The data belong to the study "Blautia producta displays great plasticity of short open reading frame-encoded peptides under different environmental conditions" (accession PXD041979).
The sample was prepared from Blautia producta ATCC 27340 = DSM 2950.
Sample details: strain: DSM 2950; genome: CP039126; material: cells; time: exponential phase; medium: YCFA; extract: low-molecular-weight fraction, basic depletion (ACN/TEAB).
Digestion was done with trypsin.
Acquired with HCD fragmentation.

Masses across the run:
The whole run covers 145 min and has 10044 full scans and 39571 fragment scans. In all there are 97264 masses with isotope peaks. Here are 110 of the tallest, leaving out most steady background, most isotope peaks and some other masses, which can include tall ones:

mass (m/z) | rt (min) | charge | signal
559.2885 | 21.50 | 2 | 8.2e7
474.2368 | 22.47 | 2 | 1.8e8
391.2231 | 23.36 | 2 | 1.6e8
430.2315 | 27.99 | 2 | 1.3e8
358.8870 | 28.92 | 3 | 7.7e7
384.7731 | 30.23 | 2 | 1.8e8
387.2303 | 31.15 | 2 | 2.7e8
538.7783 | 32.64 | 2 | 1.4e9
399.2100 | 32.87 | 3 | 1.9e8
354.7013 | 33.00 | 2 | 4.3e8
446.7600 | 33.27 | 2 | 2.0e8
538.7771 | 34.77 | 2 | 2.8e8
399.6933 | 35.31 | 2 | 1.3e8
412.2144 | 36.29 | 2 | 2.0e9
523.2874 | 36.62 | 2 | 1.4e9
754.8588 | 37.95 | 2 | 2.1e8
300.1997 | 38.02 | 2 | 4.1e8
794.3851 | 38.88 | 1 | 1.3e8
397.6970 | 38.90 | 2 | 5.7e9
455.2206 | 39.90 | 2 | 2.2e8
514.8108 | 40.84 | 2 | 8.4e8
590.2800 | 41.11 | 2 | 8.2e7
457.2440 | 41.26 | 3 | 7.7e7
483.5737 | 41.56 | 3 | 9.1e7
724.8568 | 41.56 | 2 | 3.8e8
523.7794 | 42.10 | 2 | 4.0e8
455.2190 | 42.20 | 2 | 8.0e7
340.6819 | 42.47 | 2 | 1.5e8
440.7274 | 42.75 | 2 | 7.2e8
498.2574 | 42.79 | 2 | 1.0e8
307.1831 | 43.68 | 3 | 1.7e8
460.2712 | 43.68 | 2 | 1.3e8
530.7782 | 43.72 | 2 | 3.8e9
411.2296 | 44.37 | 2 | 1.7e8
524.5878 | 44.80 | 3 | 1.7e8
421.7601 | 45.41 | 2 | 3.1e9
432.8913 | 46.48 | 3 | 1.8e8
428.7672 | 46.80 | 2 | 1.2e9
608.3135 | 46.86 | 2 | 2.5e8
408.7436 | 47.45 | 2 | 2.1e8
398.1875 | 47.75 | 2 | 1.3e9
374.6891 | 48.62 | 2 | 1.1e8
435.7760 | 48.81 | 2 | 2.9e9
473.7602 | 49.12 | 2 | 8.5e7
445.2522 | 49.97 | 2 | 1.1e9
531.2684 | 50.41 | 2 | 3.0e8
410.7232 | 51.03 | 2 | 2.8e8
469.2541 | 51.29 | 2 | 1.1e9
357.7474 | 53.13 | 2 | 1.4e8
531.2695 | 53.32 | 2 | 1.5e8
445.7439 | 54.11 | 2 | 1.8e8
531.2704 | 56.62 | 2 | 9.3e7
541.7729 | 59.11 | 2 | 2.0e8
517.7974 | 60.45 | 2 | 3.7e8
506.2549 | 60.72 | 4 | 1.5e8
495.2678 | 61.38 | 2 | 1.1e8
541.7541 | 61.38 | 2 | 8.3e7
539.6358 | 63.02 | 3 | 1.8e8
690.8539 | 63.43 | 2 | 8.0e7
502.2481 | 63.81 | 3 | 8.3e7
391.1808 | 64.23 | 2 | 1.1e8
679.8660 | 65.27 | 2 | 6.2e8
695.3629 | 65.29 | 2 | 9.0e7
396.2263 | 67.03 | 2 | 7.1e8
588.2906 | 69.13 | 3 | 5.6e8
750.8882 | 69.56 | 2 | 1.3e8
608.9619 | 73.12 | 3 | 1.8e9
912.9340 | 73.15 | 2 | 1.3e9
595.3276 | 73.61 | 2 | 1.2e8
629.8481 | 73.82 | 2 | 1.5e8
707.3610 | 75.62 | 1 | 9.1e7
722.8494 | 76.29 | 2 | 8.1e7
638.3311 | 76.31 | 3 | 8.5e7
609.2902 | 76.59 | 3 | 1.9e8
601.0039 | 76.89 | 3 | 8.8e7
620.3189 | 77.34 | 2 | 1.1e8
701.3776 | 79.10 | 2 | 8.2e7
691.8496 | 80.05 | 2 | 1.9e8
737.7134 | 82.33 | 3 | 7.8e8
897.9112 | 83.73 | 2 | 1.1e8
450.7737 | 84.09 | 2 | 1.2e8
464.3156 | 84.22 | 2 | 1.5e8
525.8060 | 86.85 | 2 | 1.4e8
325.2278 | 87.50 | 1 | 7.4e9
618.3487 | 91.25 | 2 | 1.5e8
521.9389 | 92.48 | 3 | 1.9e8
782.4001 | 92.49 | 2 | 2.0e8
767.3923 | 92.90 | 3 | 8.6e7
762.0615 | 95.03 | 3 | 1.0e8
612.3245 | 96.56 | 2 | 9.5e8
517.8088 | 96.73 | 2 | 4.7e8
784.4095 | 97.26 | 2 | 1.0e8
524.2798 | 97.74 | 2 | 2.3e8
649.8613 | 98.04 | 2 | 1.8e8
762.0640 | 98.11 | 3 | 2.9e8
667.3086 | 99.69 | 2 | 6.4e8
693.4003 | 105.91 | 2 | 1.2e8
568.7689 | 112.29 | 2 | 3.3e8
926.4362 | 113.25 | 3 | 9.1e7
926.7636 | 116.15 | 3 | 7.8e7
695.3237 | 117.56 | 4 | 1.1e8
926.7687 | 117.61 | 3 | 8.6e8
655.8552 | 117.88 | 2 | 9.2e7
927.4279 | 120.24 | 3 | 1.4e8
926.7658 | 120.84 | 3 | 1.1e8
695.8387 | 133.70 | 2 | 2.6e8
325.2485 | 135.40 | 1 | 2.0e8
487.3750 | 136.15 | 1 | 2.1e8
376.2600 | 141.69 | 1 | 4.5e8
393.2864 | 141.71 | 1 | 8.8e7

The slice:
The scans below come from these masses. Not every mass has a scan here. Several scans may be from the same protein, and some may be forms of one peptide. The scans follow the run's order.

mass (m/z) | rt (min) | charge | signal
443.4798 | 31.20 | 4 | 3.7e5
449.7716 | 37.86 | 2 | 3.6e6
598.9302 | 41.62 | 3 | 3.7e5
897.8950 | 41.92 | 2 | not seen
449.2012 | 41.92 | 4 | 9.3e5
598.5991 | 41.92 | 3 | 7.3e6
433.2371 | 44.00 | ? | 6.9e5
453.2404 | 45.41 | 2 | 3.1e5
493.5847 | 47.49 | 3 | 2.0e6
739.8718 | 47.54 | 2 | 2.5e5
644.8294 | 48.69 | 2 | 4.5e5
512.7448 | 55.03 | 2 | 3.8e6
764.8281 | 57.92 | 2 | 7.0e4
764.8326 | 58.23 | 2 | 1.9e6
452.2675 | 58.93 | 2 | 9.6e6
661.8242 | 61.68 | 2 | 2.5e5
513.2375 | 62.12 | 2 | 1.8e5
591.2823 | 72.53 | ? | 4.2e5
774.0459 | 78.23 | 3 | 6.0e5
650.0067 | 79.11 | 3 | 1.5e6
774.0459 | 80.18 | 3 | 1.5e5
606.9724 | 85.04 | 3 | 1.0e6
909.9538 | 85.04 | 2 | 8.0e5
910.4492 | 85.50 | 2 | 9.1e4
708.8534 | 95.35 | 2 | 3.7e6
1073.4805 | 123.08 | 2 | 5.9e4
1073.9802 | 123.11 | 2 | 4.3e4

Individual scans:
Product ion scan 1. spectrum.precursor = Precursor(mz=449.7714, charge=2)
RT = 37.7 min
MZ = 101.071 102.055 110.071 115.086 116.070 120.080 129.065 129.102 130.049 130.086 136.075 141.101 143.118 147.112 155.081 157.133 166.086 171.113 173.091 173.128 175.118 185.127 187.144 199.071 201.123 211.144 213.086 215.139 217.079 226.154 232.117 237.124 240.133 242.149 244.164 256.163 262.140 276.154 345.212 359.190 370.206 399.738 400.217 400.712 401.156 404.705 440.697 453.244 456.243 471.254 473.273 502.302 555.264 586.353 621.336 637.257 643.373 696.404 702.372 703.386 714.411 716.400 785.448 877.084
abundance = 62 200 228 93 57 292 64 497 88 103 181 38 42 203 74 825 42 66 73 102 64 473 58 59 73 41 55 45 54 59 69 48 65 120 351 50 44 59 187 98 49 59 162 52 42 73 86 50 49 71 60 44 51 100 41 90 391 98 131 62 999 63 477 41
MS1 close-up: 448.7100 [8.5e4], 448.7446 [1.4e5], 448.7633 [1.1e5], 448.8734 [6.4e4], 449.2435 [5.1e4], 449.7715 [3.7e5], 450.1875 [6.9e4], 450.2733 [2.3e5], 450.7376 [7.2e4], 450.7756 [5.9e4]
Suggested sequence: LAAGLQTPK, 99%
Assigned peaks: Q immonium at 101.071, int. AG at 129.065, y1-H2O at 129.102, y1-NH3 at 130.086, int. GL-CO at 143.118, y1 at 147.112, a2 at 157.133, int. GL at 171.113, b2 at 185.127, y2-H2O at 226.154, int. LQ at 242.149, y2 at 244.164, b3 at 256.163, y3 at 345.212, int. AGLQ at 370.206, int. GLQT at 400.217, y4-NH3 at 456.243, y4 at 473.273, y5 at 586.353, y6 at 643.373, y7-H2O at 696.404, y7 at 714.411, y8 at 785.448

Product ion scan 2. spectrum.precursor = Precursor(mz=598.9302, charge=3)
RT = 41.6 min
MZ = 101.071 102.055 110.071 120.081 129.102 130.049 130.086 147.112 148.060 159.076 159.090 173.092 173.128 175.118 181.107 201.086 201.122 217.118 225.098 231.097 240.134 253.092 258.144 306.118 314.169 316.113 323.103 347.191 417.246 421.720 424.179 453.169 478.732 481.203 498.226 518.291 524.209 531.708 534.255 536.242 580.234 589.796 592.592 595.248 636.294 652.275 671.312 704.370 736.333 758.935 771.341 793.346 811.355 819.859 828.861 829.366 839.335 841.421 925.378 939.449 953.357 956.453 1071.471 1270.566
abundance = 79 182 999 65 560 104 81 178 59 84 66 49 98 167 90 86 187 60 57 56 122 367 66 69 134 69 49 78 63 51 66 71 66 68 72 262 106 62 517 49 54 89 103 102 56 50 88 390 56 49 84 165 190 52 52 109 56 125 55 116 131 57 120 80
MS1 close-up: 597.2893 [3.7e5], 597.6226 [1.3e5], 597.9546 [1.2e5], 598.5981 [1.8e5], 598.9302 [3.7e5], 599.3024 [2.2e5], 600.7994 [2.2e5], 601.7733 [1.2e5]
Suggested sequence: HDAEAAQDDHWTLER via the M+1 peak, 99%
Assigned peaks: Q immonium at 101.071, E immonium at 102.055, H immonium at 110.071, W immonium at 159.090, int. AE-CO at 173.092, y1 at 175.118, int. AE at 201.086, a2 at 225.098, b2 at 253.092, b3-H2O at 306.118, int. DAE at 316.113, y3 at 417.246, b4 at 453.169, y7++ at 478.732, y4 at 518.291, b5 at 524.209, y8++ at 536.242, p-H2O+++ at 592.592, b6 at 595.248, y11++ at 671.312, y5 at 704.370, y13++ at 771.341, y14-H2O++ at 819.859, y14++ at 828.861, y14++ 13C at 829.366, y6 at 841.421, b9 at 953.357, y7 at 956.453, y8 at 1071.471, y10 at 1270.566

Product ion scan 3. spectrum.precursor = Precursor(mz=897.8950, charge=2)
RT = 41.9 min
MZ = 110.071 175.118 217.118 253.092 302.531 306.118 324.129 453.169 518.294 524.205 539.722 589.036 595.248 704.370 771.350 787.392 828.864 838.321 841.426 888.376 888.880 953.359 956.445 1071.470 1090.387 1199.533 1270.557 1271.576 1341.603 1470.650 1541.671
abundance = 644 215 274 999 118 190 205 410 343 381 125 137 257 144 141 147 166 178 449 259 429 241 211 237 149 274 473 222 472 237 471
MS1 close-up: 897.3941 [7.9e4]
Suggested sequence: HDAEAAQDDHWTLER via the M+1 peak, 99%
Assigned peaks: H immonium at 110.071, y1 at 175.118, b2 at 253.092, b3-H2O at 306.118, b3 at 324.129, b4 at 453.169, y4 at 518.294, b5 at 524.205, b6 at 595.248, y5 at 704.370, y13++ at 771.350, y14++ at 828.864, b8 at 838.321, y6 at 841.426, p-H2O++ at 888.376, p-NH3++ at 888.880, b9 at 953.359, y7 at 956.445, y8 at 1071.470, y9 at 1199.533, y10 at 1270.557, y11 at 1341.603, y12 at 1470.650, y13 at 1541.671

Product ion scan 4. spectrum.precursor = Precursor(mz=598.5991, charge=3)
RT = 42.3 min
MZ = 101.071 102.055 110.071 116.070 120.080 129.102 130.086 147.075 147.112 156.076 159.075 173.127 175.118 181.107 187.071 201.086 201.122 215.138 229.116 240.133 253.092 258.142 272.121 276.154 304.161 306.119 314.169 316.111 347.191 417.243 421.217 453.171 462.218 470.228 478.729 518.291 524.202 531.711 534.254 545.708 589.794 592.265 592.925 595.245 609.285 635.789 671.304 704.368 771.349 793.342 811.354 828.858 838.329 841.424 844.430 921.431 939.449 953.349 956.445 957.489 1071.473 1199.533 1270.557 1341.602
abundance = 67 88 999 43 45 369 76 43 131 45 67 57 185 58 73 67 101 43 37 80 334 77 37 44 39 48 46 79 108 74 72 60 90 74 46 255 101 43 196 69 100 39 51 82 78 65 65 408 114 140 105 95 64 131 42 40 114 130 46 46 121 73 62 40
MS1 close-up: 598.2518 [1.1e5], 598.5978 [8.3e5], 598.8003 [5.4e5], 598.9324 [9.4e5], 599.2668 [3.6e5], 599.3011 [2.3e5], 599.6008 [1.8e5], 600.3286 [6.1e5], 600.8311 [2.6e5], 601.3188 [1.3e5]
Suggested sequence: HDAEAAQDDHWTLER, 99%
Assigned peaks: Q immonium at 101.071, E immonium at 102.055, H immonium at 110.071, int. DA-CO at 159.075, y1 at 175.118, int. DA at 187.071, int. AE at 201.086, int. TL at 215.138, b2 at 253.092, int. AEA at 272.121, y2 at 304.161, b3-H2O at 306.119, int. DAE at 316.111, y3 at 417.243, y6++ at 421.217, b4 at 453.171, y7++ at 478.729, y4 at 518.291, b5 at 524.202, b10++ at 545.708, p-NH3+++ at 592.925, b6 at 595.245, y10++ at 635.789, y11++ at 671.304, y5 at 704.368, y13++ at 771.349, y14++ at 828.858, b8 at 838.329, y6 at 841.424, b9 at 953.349, y7 at 956.445, y8 at 1071.473, y9 at 1199.533, y10 at 1270.557, y11 at 1341.602

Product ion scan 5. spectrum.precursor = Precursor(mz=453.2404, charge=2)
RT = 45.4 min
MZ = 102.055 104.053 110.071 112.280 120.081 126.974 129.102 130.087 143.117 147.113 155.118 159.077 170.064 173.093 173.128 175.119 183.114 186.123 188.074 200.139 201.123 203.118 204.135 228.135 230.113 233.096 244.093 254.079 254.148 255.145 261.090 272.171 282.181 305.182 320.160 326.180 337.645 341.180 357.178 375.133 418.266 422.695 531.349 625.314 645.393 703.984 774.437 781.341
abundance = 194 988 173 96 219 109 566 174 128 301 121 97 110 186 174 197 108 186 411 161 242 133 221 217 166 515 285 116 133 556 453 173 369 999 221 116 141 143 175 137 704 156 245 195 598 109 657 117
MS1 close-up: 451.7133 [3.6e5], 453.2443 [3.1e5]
Suggested sequence: MENIITGK, 99%
Assigned peaks: E immonium at 102.055, M immonium at 104.053, y1-H2O at 129.102, y1-NH3 at 130.087, y1 at 147.113, int. TG at 159.077, y2-H2O at 186.123, int. NI-CO at 200.139, y4-NH3++ at 201.123, y2 at 204.135, int. NI at 228.135, a2 at 233.096, int. EN at 244.093, b2 at 261.090, y3 at 305.182, int. ENI at 357.178, b3 at 375.133, y4 at 418.266, y5 at 531.349, y6 at 645.393, y7 at 774.437

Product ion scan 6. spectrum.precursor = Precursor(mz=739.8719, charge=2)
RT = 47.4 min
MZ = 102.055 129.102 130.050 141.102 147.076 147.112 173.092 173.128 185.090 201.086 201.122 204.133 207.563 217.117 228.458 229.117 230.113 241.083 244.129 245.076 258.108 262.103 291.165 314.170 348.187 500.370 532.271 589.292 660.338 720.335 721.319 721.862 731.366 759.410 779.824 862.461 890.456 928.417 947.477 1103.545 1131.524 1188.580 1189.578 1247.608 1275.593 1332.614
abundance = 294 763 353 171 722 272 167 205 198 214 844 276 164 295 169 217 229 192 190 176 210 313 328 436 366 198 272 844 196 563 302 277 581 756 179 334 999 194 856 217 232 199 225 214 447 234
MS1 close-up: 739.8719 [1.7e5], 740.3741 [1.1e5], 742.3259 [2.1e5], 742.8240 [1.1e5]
Suggested sequence: RGEFVAVMGPSGSGK, 99%
Assigned peaks: E immonium at 102.055, y1-H2O at 129.102, y1 at 147.112, int. PS at 185.090, y2 at 204.133, y3 at 291.165, y4 at 348.187, y6 at 532.271, y7 at 589.292, b6 at 660.338, y8 at 720.335, p-NH3++ at 731.366, b7 at 759.410, a8 at 862.461, b8 at 890.456, b9 at 947.477, b12 at 1188.580, b12 13C at 1189.578, y13-H2O at 1247.608, b13 at 1275.593, b14 at 1332.614

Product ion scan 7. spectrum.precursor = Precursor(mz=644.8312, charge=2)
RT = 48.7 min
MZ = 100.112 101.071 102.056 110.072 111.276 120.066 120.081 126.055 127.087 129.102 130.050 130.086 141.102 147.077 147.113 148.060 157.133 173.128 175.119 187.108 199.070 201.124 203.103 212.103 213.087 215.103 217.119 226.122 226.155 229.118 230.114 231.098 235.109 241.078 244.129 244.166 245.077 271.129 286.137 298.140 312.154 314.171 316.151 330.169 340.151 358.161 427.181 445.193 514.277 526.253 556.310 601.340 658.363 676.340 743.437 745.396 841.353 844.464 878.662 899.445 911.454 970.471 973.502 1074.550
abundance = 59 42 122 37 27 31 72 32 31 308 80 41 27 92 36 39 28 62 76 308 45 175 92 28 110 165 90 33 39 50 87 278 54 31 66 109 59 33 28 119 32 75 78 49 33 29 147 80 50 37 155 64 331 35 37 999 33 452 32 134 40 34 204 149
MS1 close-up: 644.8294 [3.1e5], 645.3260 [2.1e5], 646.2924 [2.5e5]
Suggested sequence: DVTEVSGGQLQR, 99%
Assigned peaks: Q immonium at 101.071, E immonium at 102.056, int. VT-CO at 173.128, y1 at 175.119, a2 at 187.108, int. VT at 201.124, int. TE-CO at 203.103, int. TE-H2O at 213.087, b2 at 215.103, int. EV at 229.118, int. TE at 231.098, int. VSG at 244.129, b3-H2O at 298.140, int. VTE-H2O at 312.154, b3 at 316.151, int. VTE at 330.169, b4-H2O at 427.181, b4 at 445.193, b5-H2O at 526.253, y5 at 601.340, y6 at 658.363, y7 at 745.396, y8 at 844.464, y9 at 973.502, y10 at 1074.550

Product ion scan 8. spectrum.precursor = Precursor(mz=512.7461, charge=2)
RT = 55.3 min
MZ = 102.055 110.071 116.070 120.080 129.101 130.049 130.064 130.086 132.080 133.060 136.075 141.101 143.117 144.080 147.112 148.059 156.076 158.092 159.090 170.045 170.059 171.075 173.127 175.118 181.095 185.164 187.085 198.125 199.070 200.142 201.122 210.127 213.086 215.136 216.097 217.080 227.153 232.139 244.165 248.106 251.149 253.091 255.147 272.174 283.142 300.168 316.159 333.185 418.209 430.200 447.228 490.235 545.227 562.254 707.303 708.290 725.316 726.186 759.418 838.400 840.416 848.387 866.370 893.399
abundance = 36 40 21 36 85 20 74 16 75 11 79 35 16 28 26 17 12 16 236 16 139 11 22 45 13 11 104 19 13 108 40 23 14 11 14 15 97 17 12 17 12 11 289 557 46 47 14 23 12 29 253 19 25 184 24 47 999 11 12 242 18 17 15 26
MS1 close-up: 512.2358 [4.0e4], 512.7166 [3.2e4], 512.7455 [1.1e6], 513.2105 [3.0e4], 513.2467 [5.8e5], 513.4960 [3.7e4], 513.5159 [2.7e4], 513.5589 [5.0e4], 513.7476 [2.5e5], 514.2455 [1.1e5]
Suggested sequence: WIYDNTGR, 99%
Assigned peaks: Y immonium at 136.075, y1-NH3 at 158.092, W immonium at 159.090, y1 at 175.118, int. NT at 216.097, y2 at 232.139, a2 at 272.174, b2 at 300.168, y3-NH3 at 316.159, y3 at 333.185, y4-NH3 at 430.200, y4 at 447.228, y5-NH3 at 545.227, y5 at 562.254, y6-H2O at 707.303, y6-NH3 at 708.290, y6 at 725.316, y7 at 838.400

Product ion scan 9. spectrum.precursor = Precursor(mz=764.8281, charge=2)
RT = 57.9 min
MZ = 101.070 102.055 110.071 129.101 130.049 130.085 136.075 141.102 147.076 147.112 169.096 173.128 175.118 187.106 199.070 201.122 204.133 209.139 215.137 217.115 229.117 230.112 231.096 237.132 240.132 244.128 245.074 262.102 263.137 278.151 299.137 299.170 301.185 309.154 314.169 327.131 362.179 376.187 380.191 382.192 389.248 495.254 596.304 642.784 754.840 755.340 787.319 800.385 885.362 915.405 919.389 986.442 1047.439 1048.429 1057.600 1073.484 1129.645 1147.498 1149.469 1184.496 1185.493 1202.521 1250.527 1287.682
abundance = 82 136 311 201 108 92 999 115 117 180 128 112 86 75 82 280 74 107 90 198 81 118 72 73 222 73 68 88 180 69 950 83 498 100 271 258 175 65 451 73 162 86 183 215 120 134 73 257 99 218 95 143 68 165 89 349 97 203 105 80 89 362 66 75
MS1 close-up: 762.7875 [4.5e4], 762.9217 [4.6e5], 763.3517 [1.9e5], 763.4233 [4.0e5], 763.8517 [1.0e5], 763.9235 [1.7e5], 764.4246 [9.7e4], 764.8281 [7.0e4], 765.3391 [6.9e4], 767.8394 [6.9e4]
Suggested sequence: YYESADGFTGYQK, 90%
Assigned peaks: Q immonium at 101.070, E immonium at 102.055, y1-H2O at 129.101, y1-NH3 at 130.085, Y immonium at 136.075, y1 at 147.112, a2 at 299.137, b2 at 327.131, y4 at 495.254, y5 at 596.304, y7 at 800.385, y8 at 915.405, y9 at 986.442, y10 at 1073.484, y11-H2O at 1184.496, y11-NH3 at 1185.493, y11 at 1202.521

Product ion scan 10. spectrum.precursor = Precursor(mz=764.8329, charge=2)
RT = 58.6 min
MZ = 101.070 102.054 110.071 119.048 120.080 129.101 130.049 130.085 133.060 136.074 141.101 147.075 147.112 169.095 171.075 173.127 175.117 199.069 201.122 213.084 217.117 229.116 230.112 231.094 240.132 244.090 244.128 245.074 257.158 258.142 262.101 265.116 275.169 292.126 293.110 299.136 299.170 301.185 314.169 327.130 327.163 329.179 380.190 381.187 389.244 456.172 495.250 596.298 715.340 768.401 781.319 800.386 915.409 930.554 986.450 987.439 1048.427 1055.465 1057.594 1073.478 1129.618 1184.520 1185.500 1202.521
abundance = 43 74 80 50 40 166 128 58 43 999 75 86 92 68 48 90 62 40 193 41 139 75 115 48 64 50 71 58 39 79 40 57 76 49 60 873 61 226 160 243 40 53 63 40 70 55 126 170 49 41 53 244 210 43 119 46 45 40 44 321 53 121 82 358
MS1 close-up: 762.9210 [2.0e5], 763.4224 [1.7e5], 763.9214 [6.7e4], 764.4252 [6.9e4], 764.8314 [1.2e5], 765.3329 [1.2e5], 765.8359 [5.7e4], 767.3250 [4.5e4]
The same precursor as scan 9. Recurring here: that scan's y1, y4, y5, y7, y8, y9, y10 and y11.
Suggested sequence: YYESADGFTGYQK, 99%
Assigned peaks: Q immonium at 101.070, E immonium at 102.054, F immonium at 120.080, y1-H2O at 129.101, y1-NH3 at 130.085, Y immonium at 136.074, y1 at 147.112, int. ADG at 244.090, y2-H2O at 257.158, y2-NH3 at 258.142, int. YE-CO at 265.116, y2 at 275.169, int. YQ at 292.126, int. YE at 293.110, a2 at 299.136, b2 at 327.130, b3 at 456.172, y4 at 495.250, y5 at 596.298, y7 at 800.386, y8 at 915.409, y9 at 986.450, y10-H2O at 1055.465, y10 at 1073.478, y11-H2O at 1184.520, y11-NH3 at 1185.500, y11 at 1202.521

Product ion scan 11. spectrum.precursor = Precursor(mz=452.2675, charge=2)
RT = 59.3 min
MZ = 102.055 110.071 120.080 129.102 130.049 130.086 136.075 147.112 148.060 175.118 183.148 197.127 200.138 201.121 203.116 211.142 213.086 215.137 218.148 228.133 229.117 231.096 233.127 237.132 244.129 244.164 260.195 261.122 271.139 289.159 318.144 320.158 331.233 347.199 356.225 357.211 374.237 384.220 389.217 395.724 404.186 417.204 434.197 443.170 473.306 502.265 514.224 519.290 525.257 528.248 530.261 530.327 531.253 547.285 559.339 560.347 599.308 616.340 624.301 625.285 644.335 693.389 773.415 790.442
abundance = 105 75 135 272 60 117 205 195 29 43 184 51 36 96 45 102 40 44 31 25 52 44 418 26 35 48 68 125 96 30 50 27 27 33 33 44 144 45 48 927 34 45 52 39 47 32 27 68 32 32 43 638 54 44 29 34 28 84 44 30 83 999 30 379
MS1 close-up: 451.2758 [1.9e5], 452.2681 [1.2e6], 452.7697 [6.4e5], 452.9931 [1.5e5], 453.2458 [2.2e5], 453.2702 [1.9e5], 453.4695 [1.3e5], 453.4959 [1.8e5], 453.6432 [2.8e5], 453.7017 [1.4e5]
Suggested sequence: LPYGVNLK, 99%
Assigned peaks: y1-H2O at 129.102, y1-NH3 at 130.086, Y immonium at 136.075, y1 at 147.112, a2 at 183.148, int. NL-CO at 200.138, b2 at 211.142, int. NL at 228.133, int. PY-CO at 233.127, y2 at 260.195, int. PY at 261.122, int. GVN at 271.139, int. PYG at 318.144, int. YGV at 320.158, y6++ at 347.199, y3-H2O at 356.225, y3-NH3 at 357.211, y3 at 374.237, int. GVNL at 384.220, y7++ at 395.724, int. YGVN at 434.197, y4 at 473.306, y5 at 530.327, int. PYGVN at 531.253, a6 at 616.340, b6 at 644.335, y6 at 693.389, y7-NH3 at 773.415, y7 at 790.442

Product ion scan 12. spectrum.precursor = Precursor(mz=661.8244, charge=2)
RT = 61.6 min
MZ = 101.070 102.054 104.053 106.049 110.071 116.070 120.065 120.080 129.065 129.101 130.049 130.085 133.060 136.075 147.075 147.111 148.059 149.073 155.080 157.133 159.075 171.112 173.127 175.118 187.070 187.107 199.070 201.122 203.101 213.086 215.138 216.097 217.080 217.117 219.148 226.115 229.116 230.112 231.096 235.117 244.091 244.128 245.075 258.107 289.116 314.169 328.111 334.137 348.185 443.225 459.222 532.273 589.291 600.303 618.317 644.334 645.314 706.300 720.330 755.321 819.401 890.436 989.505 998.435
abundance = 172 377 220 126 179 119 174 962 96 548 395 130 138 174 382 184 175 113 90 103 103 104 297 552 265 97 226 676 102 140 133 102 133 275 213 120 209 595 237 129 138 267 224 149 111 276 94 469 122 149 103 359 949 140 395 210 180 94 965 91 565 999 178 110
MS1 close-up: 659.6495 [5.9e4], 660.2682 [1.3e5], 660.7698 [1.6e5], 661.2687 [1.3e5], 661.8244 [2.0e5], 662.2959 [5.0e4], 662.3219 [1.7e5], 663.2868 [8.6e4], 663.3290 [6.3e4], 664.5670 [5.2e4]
Against scan 6, this peptide measures about 156.10 Da lighter. Shared peaks include scan 6's y1, y4, y6, y7 and y8.
Suggested sequence: GEFVAVMGPSGSGK, 99%
Assigned peaks: E immonium at 102.054, M immonium at 104.053, F immonium at 120.080, y1-H2O at 129.101, y1-NH3 at 130.085, y1 at 147.111, a2 at 159.075, b2 at 187.070, y2-NH3 at 187.107, b3 at 334.137, y4 at 348.185, y6 at 532.273, y7 at 589.291, y8 at 720.330, y9 at 819.401, y10 at 890.436, y11 at 989.505

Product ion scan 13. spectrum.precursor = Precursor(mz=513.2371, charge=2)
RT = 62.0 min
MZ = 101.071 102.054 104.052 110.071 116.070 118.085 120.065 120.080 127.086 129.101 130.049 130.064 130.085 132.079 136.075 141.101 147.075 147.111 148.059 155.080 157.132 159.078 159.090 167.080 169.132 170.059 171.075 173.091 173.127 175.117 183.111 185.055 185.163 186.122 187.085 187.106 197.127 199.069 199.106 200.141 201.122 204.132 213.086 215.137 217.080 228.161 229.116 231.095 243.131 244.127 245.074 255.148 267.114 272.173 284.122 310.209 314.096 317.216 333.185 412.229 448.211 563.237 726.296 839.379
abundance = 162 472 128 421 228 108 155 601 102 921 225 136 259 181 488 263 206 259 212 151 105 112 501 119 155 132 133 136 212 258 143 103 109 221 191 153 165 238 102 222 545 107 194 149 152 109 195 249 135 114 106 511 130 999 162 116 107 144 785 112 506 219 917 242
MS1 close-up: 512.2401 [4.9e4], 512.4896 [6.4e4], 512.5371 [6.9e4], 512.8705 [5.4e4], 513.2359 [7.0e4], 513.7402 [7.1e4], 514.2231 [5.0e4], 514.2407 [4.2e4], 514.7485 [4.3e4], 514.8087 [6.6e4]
Against scan 8, this peptide measures about 0.98 Da heavier. Recurring here: scan 8's y1 and y3. Moved by the same mass: scan 8's y4 to 448.211, y5 to 563.237, y6 to 726.296, y7 to 839.379.
Suggested sequence: WIYDN[Deamidated]TGR, 99%
Assigned peaks: Y immonium at 136.075, W immonium at 159.090, y1 at 175.117, a2 at 272.173, y3 at 333.185, y4 at 448.211, y5 at 563.237, y6 at 726.296, y7 at 839.379

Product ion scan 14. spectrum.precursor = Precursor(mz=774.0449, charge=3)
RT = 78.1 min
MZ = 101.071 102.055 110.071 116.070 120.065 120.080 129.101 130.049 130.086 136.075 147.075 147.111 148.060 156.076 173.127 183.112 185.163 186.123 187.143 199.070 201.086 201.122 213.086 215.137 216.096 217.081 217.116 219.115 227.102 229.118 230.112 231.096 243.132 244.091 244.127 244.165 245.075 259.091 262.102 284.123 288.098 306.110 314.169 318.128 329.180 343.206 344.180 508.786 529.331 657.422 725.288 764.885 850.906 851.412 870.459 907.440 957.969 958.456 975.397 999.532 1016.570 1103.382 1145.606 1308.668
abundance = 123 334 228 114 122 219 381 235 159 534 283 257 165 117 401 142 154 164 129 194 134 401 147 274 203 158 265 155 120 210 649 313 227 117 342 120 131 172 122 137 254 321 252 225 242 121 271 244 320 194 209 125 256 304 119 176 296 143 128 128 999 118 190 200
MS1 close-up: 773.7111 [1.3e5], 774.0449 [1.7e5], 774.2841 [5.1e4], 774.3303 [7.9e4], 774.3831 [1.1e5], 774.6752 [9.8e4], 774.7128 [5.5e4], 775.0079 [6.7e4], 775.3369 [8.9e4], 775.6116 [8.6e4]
Suggested sequence: GTM[Oxidation]VTIGDGYYEPFDKPATIK via the M+1 peak, 99%
Assigned peaks: E immonium at 102.055, F immonium at 120.080, y1-H2O at 129.101, y1-NH3 at 130.086, Y immonium at 136.075, y1 at 147.111, b3-H2O at 288.098, b3 at 306.110, y9++ at 508.786, y5 at 529.331, y6 at 657.422, y13++ at 764.885, y15++ at 850.906, y15++ 13C at 851.412, y16++ at 907.440, y17++ at 957.969, y9-NH3 at 999.532, y9 at 1016.570, y10 at 1145.606, y11 at 1308.668

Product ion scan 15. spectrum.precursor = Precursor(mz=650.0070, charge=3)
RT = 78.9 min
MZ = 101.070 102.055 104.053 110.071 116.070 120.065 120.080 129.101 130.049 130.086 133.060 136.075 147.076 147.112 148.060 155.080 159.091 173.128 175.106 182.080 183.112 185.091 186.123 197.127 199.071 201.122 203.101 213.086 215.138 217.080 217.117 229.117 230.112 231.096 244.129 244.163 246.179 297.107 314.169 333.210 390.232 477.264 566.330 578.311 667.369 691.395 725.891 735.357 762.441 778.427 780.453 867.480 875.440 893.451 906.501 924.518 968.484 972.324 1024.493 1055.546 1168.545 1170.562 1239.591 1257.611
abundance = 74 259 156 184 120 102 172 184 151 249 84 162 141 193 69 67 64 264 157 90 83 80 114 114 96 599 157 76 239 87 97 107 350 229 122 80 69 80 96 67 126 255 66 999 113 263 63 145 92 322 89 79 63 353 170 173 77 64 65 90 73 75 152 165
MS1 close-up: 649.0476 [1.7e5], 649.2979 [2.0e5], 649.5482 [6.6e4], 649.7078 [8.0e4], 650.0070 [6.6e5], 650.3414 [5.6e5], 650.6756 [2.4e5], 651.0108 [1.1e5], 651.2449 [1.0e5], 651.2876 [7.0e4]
Suggested sequence: TTLLHTLSGMDSITSGSVK, 99%
Assigned peaks: M immonium at 104.053, H immonium at 110.071, y1-H2O at 129.101, y1-NH3 at 130.086, y1 at 147.112, int. LS-CO at 173.128, a2 at 175.106, int. LS-H2O at 183.112, b2-H2O at 185.091, int. TL-H2O at 197.127, int. LS at 201.122, b2 at 203.101, int. TL at 215.138, int. GSV at 244.129, y2 at 246.179, y3 at 333.210, y4 at 390.232, y5 at 477.264, b5 at 566.330, y6 at 578.311, b6 at 667.369, y7 at 691.395, b7-H2O at 762.441, y8 at 778.427, b7 at 780.453, b8 at 867.480, y9-H2O at 875.440, y9 at 893.451, b9-H2O at 906.501, b9 at 924.518, y10 at 1024.493, b10 at 1055.546, y12 at 1168.545, b11 at 1170.562, b12-H2O at 1239.591, b12 at 1257.611

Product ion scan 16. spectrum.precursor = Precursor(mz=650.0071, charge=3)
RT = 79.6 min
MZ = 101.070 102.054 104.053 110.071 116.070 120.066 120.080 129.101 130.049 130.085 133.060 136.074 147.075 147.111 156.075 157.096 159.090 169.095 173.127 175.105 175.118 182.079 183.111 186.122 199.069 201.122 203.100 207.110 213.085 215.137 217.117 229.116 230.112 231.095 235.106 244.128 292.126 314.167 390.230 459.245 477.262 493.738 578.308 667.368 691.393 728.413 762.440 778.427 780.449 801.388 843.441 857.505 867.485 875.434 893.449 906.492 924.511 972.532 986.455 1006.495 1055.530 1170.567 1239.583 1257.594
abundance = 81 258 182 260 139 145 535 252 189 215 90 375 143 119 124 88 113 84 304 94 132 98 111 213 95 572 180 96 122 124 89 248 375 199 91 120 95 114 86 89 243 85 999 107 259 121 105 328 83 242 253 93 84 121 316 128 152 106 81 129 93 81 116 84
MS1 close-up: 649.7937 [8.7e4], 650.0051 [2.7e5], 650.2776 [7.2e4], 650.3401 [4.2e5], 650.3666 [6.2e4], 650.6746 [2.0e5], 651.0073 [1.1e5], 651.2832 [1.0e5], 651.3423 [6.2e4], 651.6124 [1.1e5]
Same precursor as scan 15. Shared peaks include that scan's b12, y1, y4, y5, y6, y7, y8 and y9.
Suggested sequence: TTLLHTLSGMDSITSGSVK, 99%
Assigned peaks: M immonium at 104.053, H immonium at 110.071, y1-H2O at 129.101, y1-NH3 at 130.085, y1 at 147.111, a2 at 175.105, b2 at 203.100, int. GSV at 244.128, y4 at 390.230, y5-H2O at 459.245, y5 at 477.262, y6 at 578.308, b6 at 667.368, y7 at 691.393, b7-H2O at 762.440, y8 at 778.427, b7 at 780.449, b8 at 867.485, y9-H2O at 875.434, y9 at 893.449, b9-H2O at 906.492, b9 at 924.511, y10-H2O at 1006.495, b10 at 1055.530, b11 at 1170.567, b12-H2O at 1239.583, b12 at 1257.594

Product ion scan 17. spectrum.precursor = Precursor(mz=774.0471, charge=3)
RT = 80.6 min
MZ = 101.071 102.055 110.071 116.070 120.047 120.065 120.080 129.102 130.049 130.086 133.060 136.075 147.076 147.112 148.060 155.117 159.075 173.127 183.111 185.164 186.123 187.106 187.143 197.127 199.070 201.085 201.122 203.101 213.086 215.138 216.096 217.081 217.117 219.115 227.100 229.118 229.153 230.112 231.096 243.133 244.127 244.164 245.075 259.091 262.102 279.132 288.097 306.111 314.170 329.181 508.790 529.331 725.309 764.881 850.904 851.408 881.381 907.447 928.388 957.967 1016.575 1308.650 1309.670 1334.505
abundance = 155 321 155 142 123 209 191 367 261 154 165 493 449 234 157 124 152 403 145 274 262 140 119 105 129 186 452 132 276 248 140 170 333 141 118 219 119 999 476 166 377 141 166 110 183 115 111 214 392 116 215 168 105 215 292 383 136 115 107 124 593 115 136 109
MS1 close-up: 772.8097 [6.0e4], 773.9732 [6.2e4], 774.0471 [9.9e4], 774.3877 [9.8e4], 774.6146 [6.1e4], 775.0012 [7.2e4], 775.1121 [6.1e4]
Suggested sequence: GTM[Oxidation]VTIGDGYYEPFDKPATIK via the M+1 peak, 90%
Assigned peaks: E immonium at 102.055, F immonium at 120.080, y1-H2O at 129.102, y1-NH3 at 130.086, Y immonium at 136.075, y1 at 147.112, b2 at 159.075, b3-H2O at 288.097, b3 at 306.111, y9++ at 508.790, y5 at 529.331, y13++ at 764.881, y15++ at 850.904, y15++ 13C at 851.408, y16++ at 907.447, y17++ at 957.967, y9 at 1016.575

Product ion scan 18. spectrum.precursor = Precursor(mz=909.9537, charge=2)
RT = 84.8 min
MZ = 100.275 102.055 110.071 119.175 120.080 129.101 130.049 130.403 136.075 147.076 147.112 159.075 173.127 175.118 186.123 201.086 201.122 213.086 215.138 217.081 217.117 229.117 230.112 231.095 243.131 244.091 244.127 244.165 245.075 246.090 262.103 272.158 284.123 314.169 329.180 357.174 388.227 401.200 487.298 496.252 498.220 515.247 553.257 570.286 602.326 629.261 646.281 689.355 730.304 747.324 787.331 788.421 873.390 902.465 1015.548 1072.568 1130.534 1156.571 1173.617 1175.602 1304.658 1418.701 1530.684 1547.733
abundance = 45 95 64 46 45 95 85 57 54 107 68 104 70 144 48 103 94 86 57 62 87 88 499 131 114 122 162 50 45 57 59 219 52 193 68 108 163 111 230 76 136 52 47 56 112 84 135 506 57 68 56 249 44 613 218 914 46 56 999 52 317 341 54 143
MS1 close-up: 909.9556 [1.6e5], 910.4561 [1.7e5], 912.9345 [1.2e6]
Suggested sequence: SAIENMTGLNVSDVNVR, 99%
Assigned peaks: E immonium at 102.055, b2 at 159.075, y1 at 175.118, int. IE-CO at 215.138, int. IE at 243.131, int. EN at 244.091, a3 at 244.165, int. NM at 246.090, b3 at 272.158, int. AIE at 314.169, int. IEN at 357.174, y3 at 388.227, b4 at 401.200, y4 at 487.298, b5-NH3 at 498.220, b5 at 515.247, y5 at 602.326, b6-NH3 at 629.261, b6 at 646.281, y6 at 689.355, b7-NH3 at 730.304, b7 at 747.324, b8-NH3 at 787.331, y7 at 788.421, y8 at 902.465, y9 at 1015.548, y10 at 1072.568, b11 at 1130.534, y11 at 1173.617, y12 at 1304.658, y13 at 1418.701, y14 at 1547.733

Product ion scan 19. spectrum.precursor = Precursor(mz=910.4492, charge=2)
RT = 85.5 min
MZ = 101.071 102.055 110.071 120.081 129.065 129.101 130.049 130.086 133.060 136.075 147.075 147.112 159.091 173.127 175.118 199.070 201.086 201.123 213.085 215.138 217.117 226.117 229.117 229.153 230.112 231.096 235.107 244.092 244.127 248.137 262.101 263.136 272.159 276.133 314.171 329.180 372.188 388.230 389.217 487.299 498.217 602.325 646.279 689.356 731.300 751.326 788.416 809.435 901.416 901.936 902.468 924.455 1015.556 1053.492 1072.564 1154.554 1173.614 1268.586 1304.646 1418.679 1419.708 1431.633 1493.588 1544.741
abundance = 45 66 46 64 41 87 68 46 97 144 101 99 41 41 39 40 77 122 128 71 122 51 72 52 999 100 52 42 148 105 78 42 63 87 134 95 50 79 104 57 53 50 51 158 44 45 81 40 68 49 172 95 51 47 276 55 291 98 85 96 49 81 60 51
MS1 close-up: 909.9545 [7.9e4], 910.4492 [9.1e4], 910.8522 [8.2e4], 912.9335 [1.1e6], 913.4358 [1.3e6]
Suggested sequence: SAIENMTGLNVSDVNVR via the M+1 peak, 75%; SAIEN[Deamidated]MTGLNVSDVNVR, 15%
Assigned peaks, assuming the first: E immonium at 102.055, y1 at 175.118, b3 at 272.159, int. AIE at 314.171, y3 at 388.230, y4 at 487.299, b5-NH3 at 498.217, y5 at 602.325, b6 at 646.279, y6 at 689.356, y7 at 788.416, y8 at 902.468, y9 at 1015.556, y10 at 1072.564, y11 at 1173.614, y12 at 1304.646, y13 at 1418.679

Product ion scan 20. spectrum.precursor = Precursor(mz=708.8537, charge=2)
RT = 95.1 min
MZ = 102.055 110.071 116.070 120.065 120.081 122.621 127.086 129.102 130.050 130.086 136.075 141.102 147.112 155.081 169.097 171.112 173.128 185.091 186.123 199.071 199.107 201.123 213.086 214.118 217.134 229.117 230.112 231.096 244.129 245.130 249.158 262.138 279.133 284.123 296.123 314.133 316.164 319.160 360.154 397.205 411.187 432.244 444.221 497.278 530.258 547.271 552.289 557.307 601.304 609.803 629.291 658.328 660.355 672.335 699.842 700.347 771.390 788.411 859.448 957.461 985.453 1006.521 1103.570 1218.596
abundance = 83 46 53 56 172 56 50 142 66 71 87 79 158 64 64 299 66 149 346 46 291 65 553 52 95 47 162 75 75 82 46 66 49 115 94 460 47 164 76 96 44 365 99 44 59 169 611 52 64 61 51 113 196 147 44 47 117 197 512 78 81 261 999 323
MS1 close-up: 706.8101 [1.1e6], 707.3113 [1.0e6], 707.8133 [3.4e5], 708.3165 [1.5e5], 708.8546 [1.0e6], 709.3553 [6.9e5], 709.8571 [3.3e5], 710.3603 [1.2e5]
Suggested sequence: TPDPFAQLDLGDK, 99%
Assigned peaks: F immonium at 120.081, y1-H2O at 129.102, y1-NH3 at 130.086, y1 at 147.112, a2 at 171.112, int. PD-CO at 185.091, b2 at 199.107, int. LD-CO at 201.123, int. PD at 213.086, int. PF-CO at 217.134, int. LD at 229.117, y2-H2O at 244.129, int. PF at 245.130, y2 at 262.138, b3-H2O at 296.123, b3 at 314.133, int. PFA at 316.164, y3 at 319.160, int. DPF at 360.154, b4 at 411.187, y4 at 432.244, int. PFAQ at 444.221, y5 at 547.271, y10++ at 552.289, int. PFAQL at 557.307, y11++ at 609.803, b6 at 629.291, y12++ at 658.328, y6 at 660.355, int. PFAQLD at 672.335, p-H2O++ at 699.842, p-H2O++ 13C at 700.347, y7-NH3 at 771.390, y7 at 788.411, y8 at 859.448, a9 at 957.461, b9 at 985.453, y9 at 1006.521, y10 at 1103.570, y11 at 1218.596

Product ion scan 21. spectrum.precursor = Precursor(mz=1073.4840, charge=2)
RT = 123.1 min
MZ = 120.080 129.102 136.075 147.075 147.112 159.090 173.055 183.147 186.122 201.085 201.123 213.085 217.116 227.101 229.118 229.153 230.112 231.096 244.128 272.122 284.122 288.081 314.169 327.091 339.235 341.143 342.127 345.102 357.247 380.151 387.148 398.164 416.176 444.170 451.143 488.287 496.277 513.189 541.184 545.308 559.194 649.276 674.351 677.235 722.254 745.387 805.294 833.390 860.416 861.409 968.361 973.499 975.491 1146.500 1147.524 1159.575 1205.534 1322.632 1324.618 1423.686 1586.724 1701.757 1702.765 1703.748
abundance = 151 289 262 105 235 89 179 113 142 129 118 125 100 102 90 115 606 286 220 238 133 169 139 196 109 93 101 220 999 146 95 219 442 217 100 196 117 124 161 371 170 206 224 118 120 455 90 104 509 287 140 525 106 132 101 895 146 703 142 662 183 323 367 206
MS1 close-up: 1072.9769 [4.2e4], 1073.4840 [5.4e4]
Suggested sequence: GDDGVDYTYWLDAEGMPLK via the M+1 peak, 99%
Assigned peaks: y1-H2O at 129.102, Y immonium at 136.075, y1 at 147.112, W immonium at 159.090, b2 at 173.055, int. AE at 201.085, int. LD-CO at 201.123, int. LD at 229.118, int. DGV at 272.122, b3 at 288.081, b4-H2O at 327.091, y3-H2O at 339.235, b4 at 345.102, y3 at 357.247, int. DDGV at 387.148, a5 at 416.176, b5 at 444.170, y4 at 488.287, b6-H2O at 541.184, y5 at 545.308, b6 at 559.194, y6 at 674.351, b7 at 722.254, y7 at 745.387, b8-H2O at 805.294, y8 at 860.416, b9-H2O at 968.361, y9 at 973.499, y10 at 1159.575, y11 at 1322.632, y12 at 1423.686, y14 at 1701.757, y14 13C at 1702.765

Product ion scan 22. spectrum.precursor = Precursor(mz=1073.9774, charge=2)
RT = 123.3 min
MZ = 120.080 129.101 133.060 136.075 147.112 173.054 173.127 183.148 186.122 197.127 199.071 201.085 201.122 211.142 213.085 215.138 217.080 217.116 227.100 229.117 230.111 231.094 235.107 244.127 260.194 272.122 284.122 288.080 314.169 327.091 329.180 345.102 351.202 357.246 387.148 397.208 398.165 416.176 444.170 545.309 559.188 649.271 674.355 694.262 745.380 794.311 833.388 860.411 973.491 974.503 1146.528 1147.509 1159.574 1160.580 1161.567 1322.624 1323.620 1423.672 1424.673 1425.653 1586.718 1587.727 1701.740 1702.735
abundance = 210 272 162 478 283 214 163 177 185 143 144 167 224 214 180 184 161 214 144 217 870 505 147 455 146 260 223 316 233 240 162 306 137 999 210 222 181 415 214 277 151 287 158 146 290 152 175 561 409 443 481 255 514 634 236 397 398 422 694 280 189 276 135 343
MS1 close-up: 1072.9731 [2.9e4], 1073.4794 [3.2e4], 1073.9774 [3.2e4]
Suggested sequence: GDDGVDYTYWLDAEGMPLK via the M+2 peak, 99%
Assigned peaks: y1-H2O at 129.101, Y immonium at 136.075, y1 at 147.112, b2 at 173.054, y2 at 260.194, int. DGV at 272.122, b3 at 288.080, b4-H2O at 327.091, b4 at 345.102, y3 at 357.246, int. DDGV at 387.148, a5 at 416.176, b5 at 444.170, y5 at 545.309, y6 at 674.355, y7 at 745.380, y8 at 860.411, y9 at 973.491, y9 13C at 974.503, y10 at 1159.574, y10 13C at 1160.580, y11 at 1322.624, y11 13C at 1323.620, y12 at 1423.672, y12 13C at 1424.673

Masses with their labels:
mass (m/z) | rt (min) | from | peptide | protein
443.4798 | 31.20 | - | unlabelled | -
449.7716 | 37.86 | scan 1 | LAAGLQTPK | L,D-transpeptidase family protein (A0ABX6JH24)
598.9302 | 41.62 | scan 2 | HDAEAAQDDHWTLER via the M+1 peak | L,D-transpeptidase family protein (A0ABX6JH24)
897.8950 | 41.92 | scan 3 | HDAEAAQDDHWTLER via the M+1 peak | L,D-transpeptidase family protein (A0ABX6JH24)
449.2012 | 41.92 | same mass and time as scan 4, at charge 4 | HDAEAAQDDHWTLER | L,D-transpeptidase family protein (A0ABX6JH24)
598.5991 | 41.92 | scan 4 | HDAEAAQDDHWTLER | L,D-transpeptidase family protein (A0ABX6JH24)
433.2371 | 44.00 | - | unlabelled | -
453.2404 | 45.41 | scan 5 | MENIITGK | ABC transporter ATP-binding protein (A0ABX6JEK1)
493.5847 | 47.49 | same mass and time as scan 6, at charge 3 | RGEFVAVMGPSGSGK | ABC transporter ATP-binding protein (A0ABX6JEK1)
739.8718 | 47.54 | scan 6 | RGEFVAVMGPSGSGK | ABC transporter ATP-binding protein (A0ABX6JEK1)
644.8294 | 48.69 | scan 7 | DVTEVSGGQLQR | ABC transporter ATP-binding protein (A0ABX6JEK1)
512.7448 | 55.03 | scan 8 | WIYDNTGR | L,D-transpeptidase family protein (A0ABX6JH24)
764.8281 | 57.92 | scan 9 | YYESADGFTGYQK | L,D-transpeptidase family protein (A0ABX6JH24)
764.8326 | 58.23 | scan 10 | YYESADGFTGYQK | L,D-transpeptidase family protein (A0ABX6JH24)
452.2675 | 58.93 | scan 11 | LPYGVNLK | L,D-transpeptidase family protein (A0ABX6JH24)
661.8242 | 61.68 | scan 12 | GEFVAVMGPSGSGK | ABC transporter ATP-binding protein (A0ABX6JEK1)
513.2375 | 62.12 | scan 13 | WIYDN[Deamidated]TGR | L,D-transpeptidase family protein (A0ABX6JH24)
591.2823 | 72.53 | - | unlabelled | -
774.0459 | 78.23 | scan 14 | GTM[Oxidation]VTIGDGYYEPFDKPATIK via the M+1 peak | L,D-transpeptidase family protein (A0ABX6JH24)
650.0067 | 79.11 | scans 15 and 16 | TTLLHTLSGMDSITSGSVK | ABC transporter ATP-binding protein (A0ABX6JEK1)
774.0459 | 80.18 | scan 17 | GTM[Oxidation]VTIGDGYYEPFDKPATIK via the M+1 peak | L,D-transpeptidase family protein (A0ABX6JH24)
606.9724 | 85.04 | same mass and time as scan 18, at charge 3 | SAIENMTGLNVSDVNVR | Asp23/Gls24 family envelope stress response protein (A0ABX6JJP1)
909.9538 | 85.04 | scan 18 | SAIENMTGLNVSDVNVR | Asp23/Gls24 family envelope stress response protein (A0ABX6JJP1)
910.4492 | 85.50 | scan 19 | SAIENMTGLNVSDVNVR via the M+1 peak (uncertain) | Asp23/Gls24 family envelope stress response protein (A0ABX6JJP1)
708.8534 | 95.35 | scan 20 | TPDPFAQLDLGDK | L,D-transpeptidase family protein (A0ABX6JH24)
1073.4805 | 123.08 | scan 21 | GDDGVDYTYWLDAEGMPLK via the M+1 peak | L,D-transpeptidase family protein (A0ABX6JH24)
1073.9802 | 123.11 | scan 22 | GDDGVDYTYWLDAEGMPLK via the M+2 peak | L,D-transpeptidase family protein (A0ABX6JH24)

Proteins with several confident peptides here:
- Scans 1, 2, 3, 4, 8, 9, 10, 11, 13, 14, 17, 20, 21 and 22: 8 peptides of L,D-transpeptidase family protein (GXM18_26150, A0ABX6JH24). These scans cover residues 82-96, 105-117, 143-155, 218-226, 237-255 and 875-911 of its 917 residues.
- Scans 5, 6, 7, 12, 15 and 16: 5 peptides of ABC transporter ATP-binding protein (GXM18_24935, A0ABX6JEK1). These scans cover residues 1-8, 33-66 and 142-153 of its 252 residues.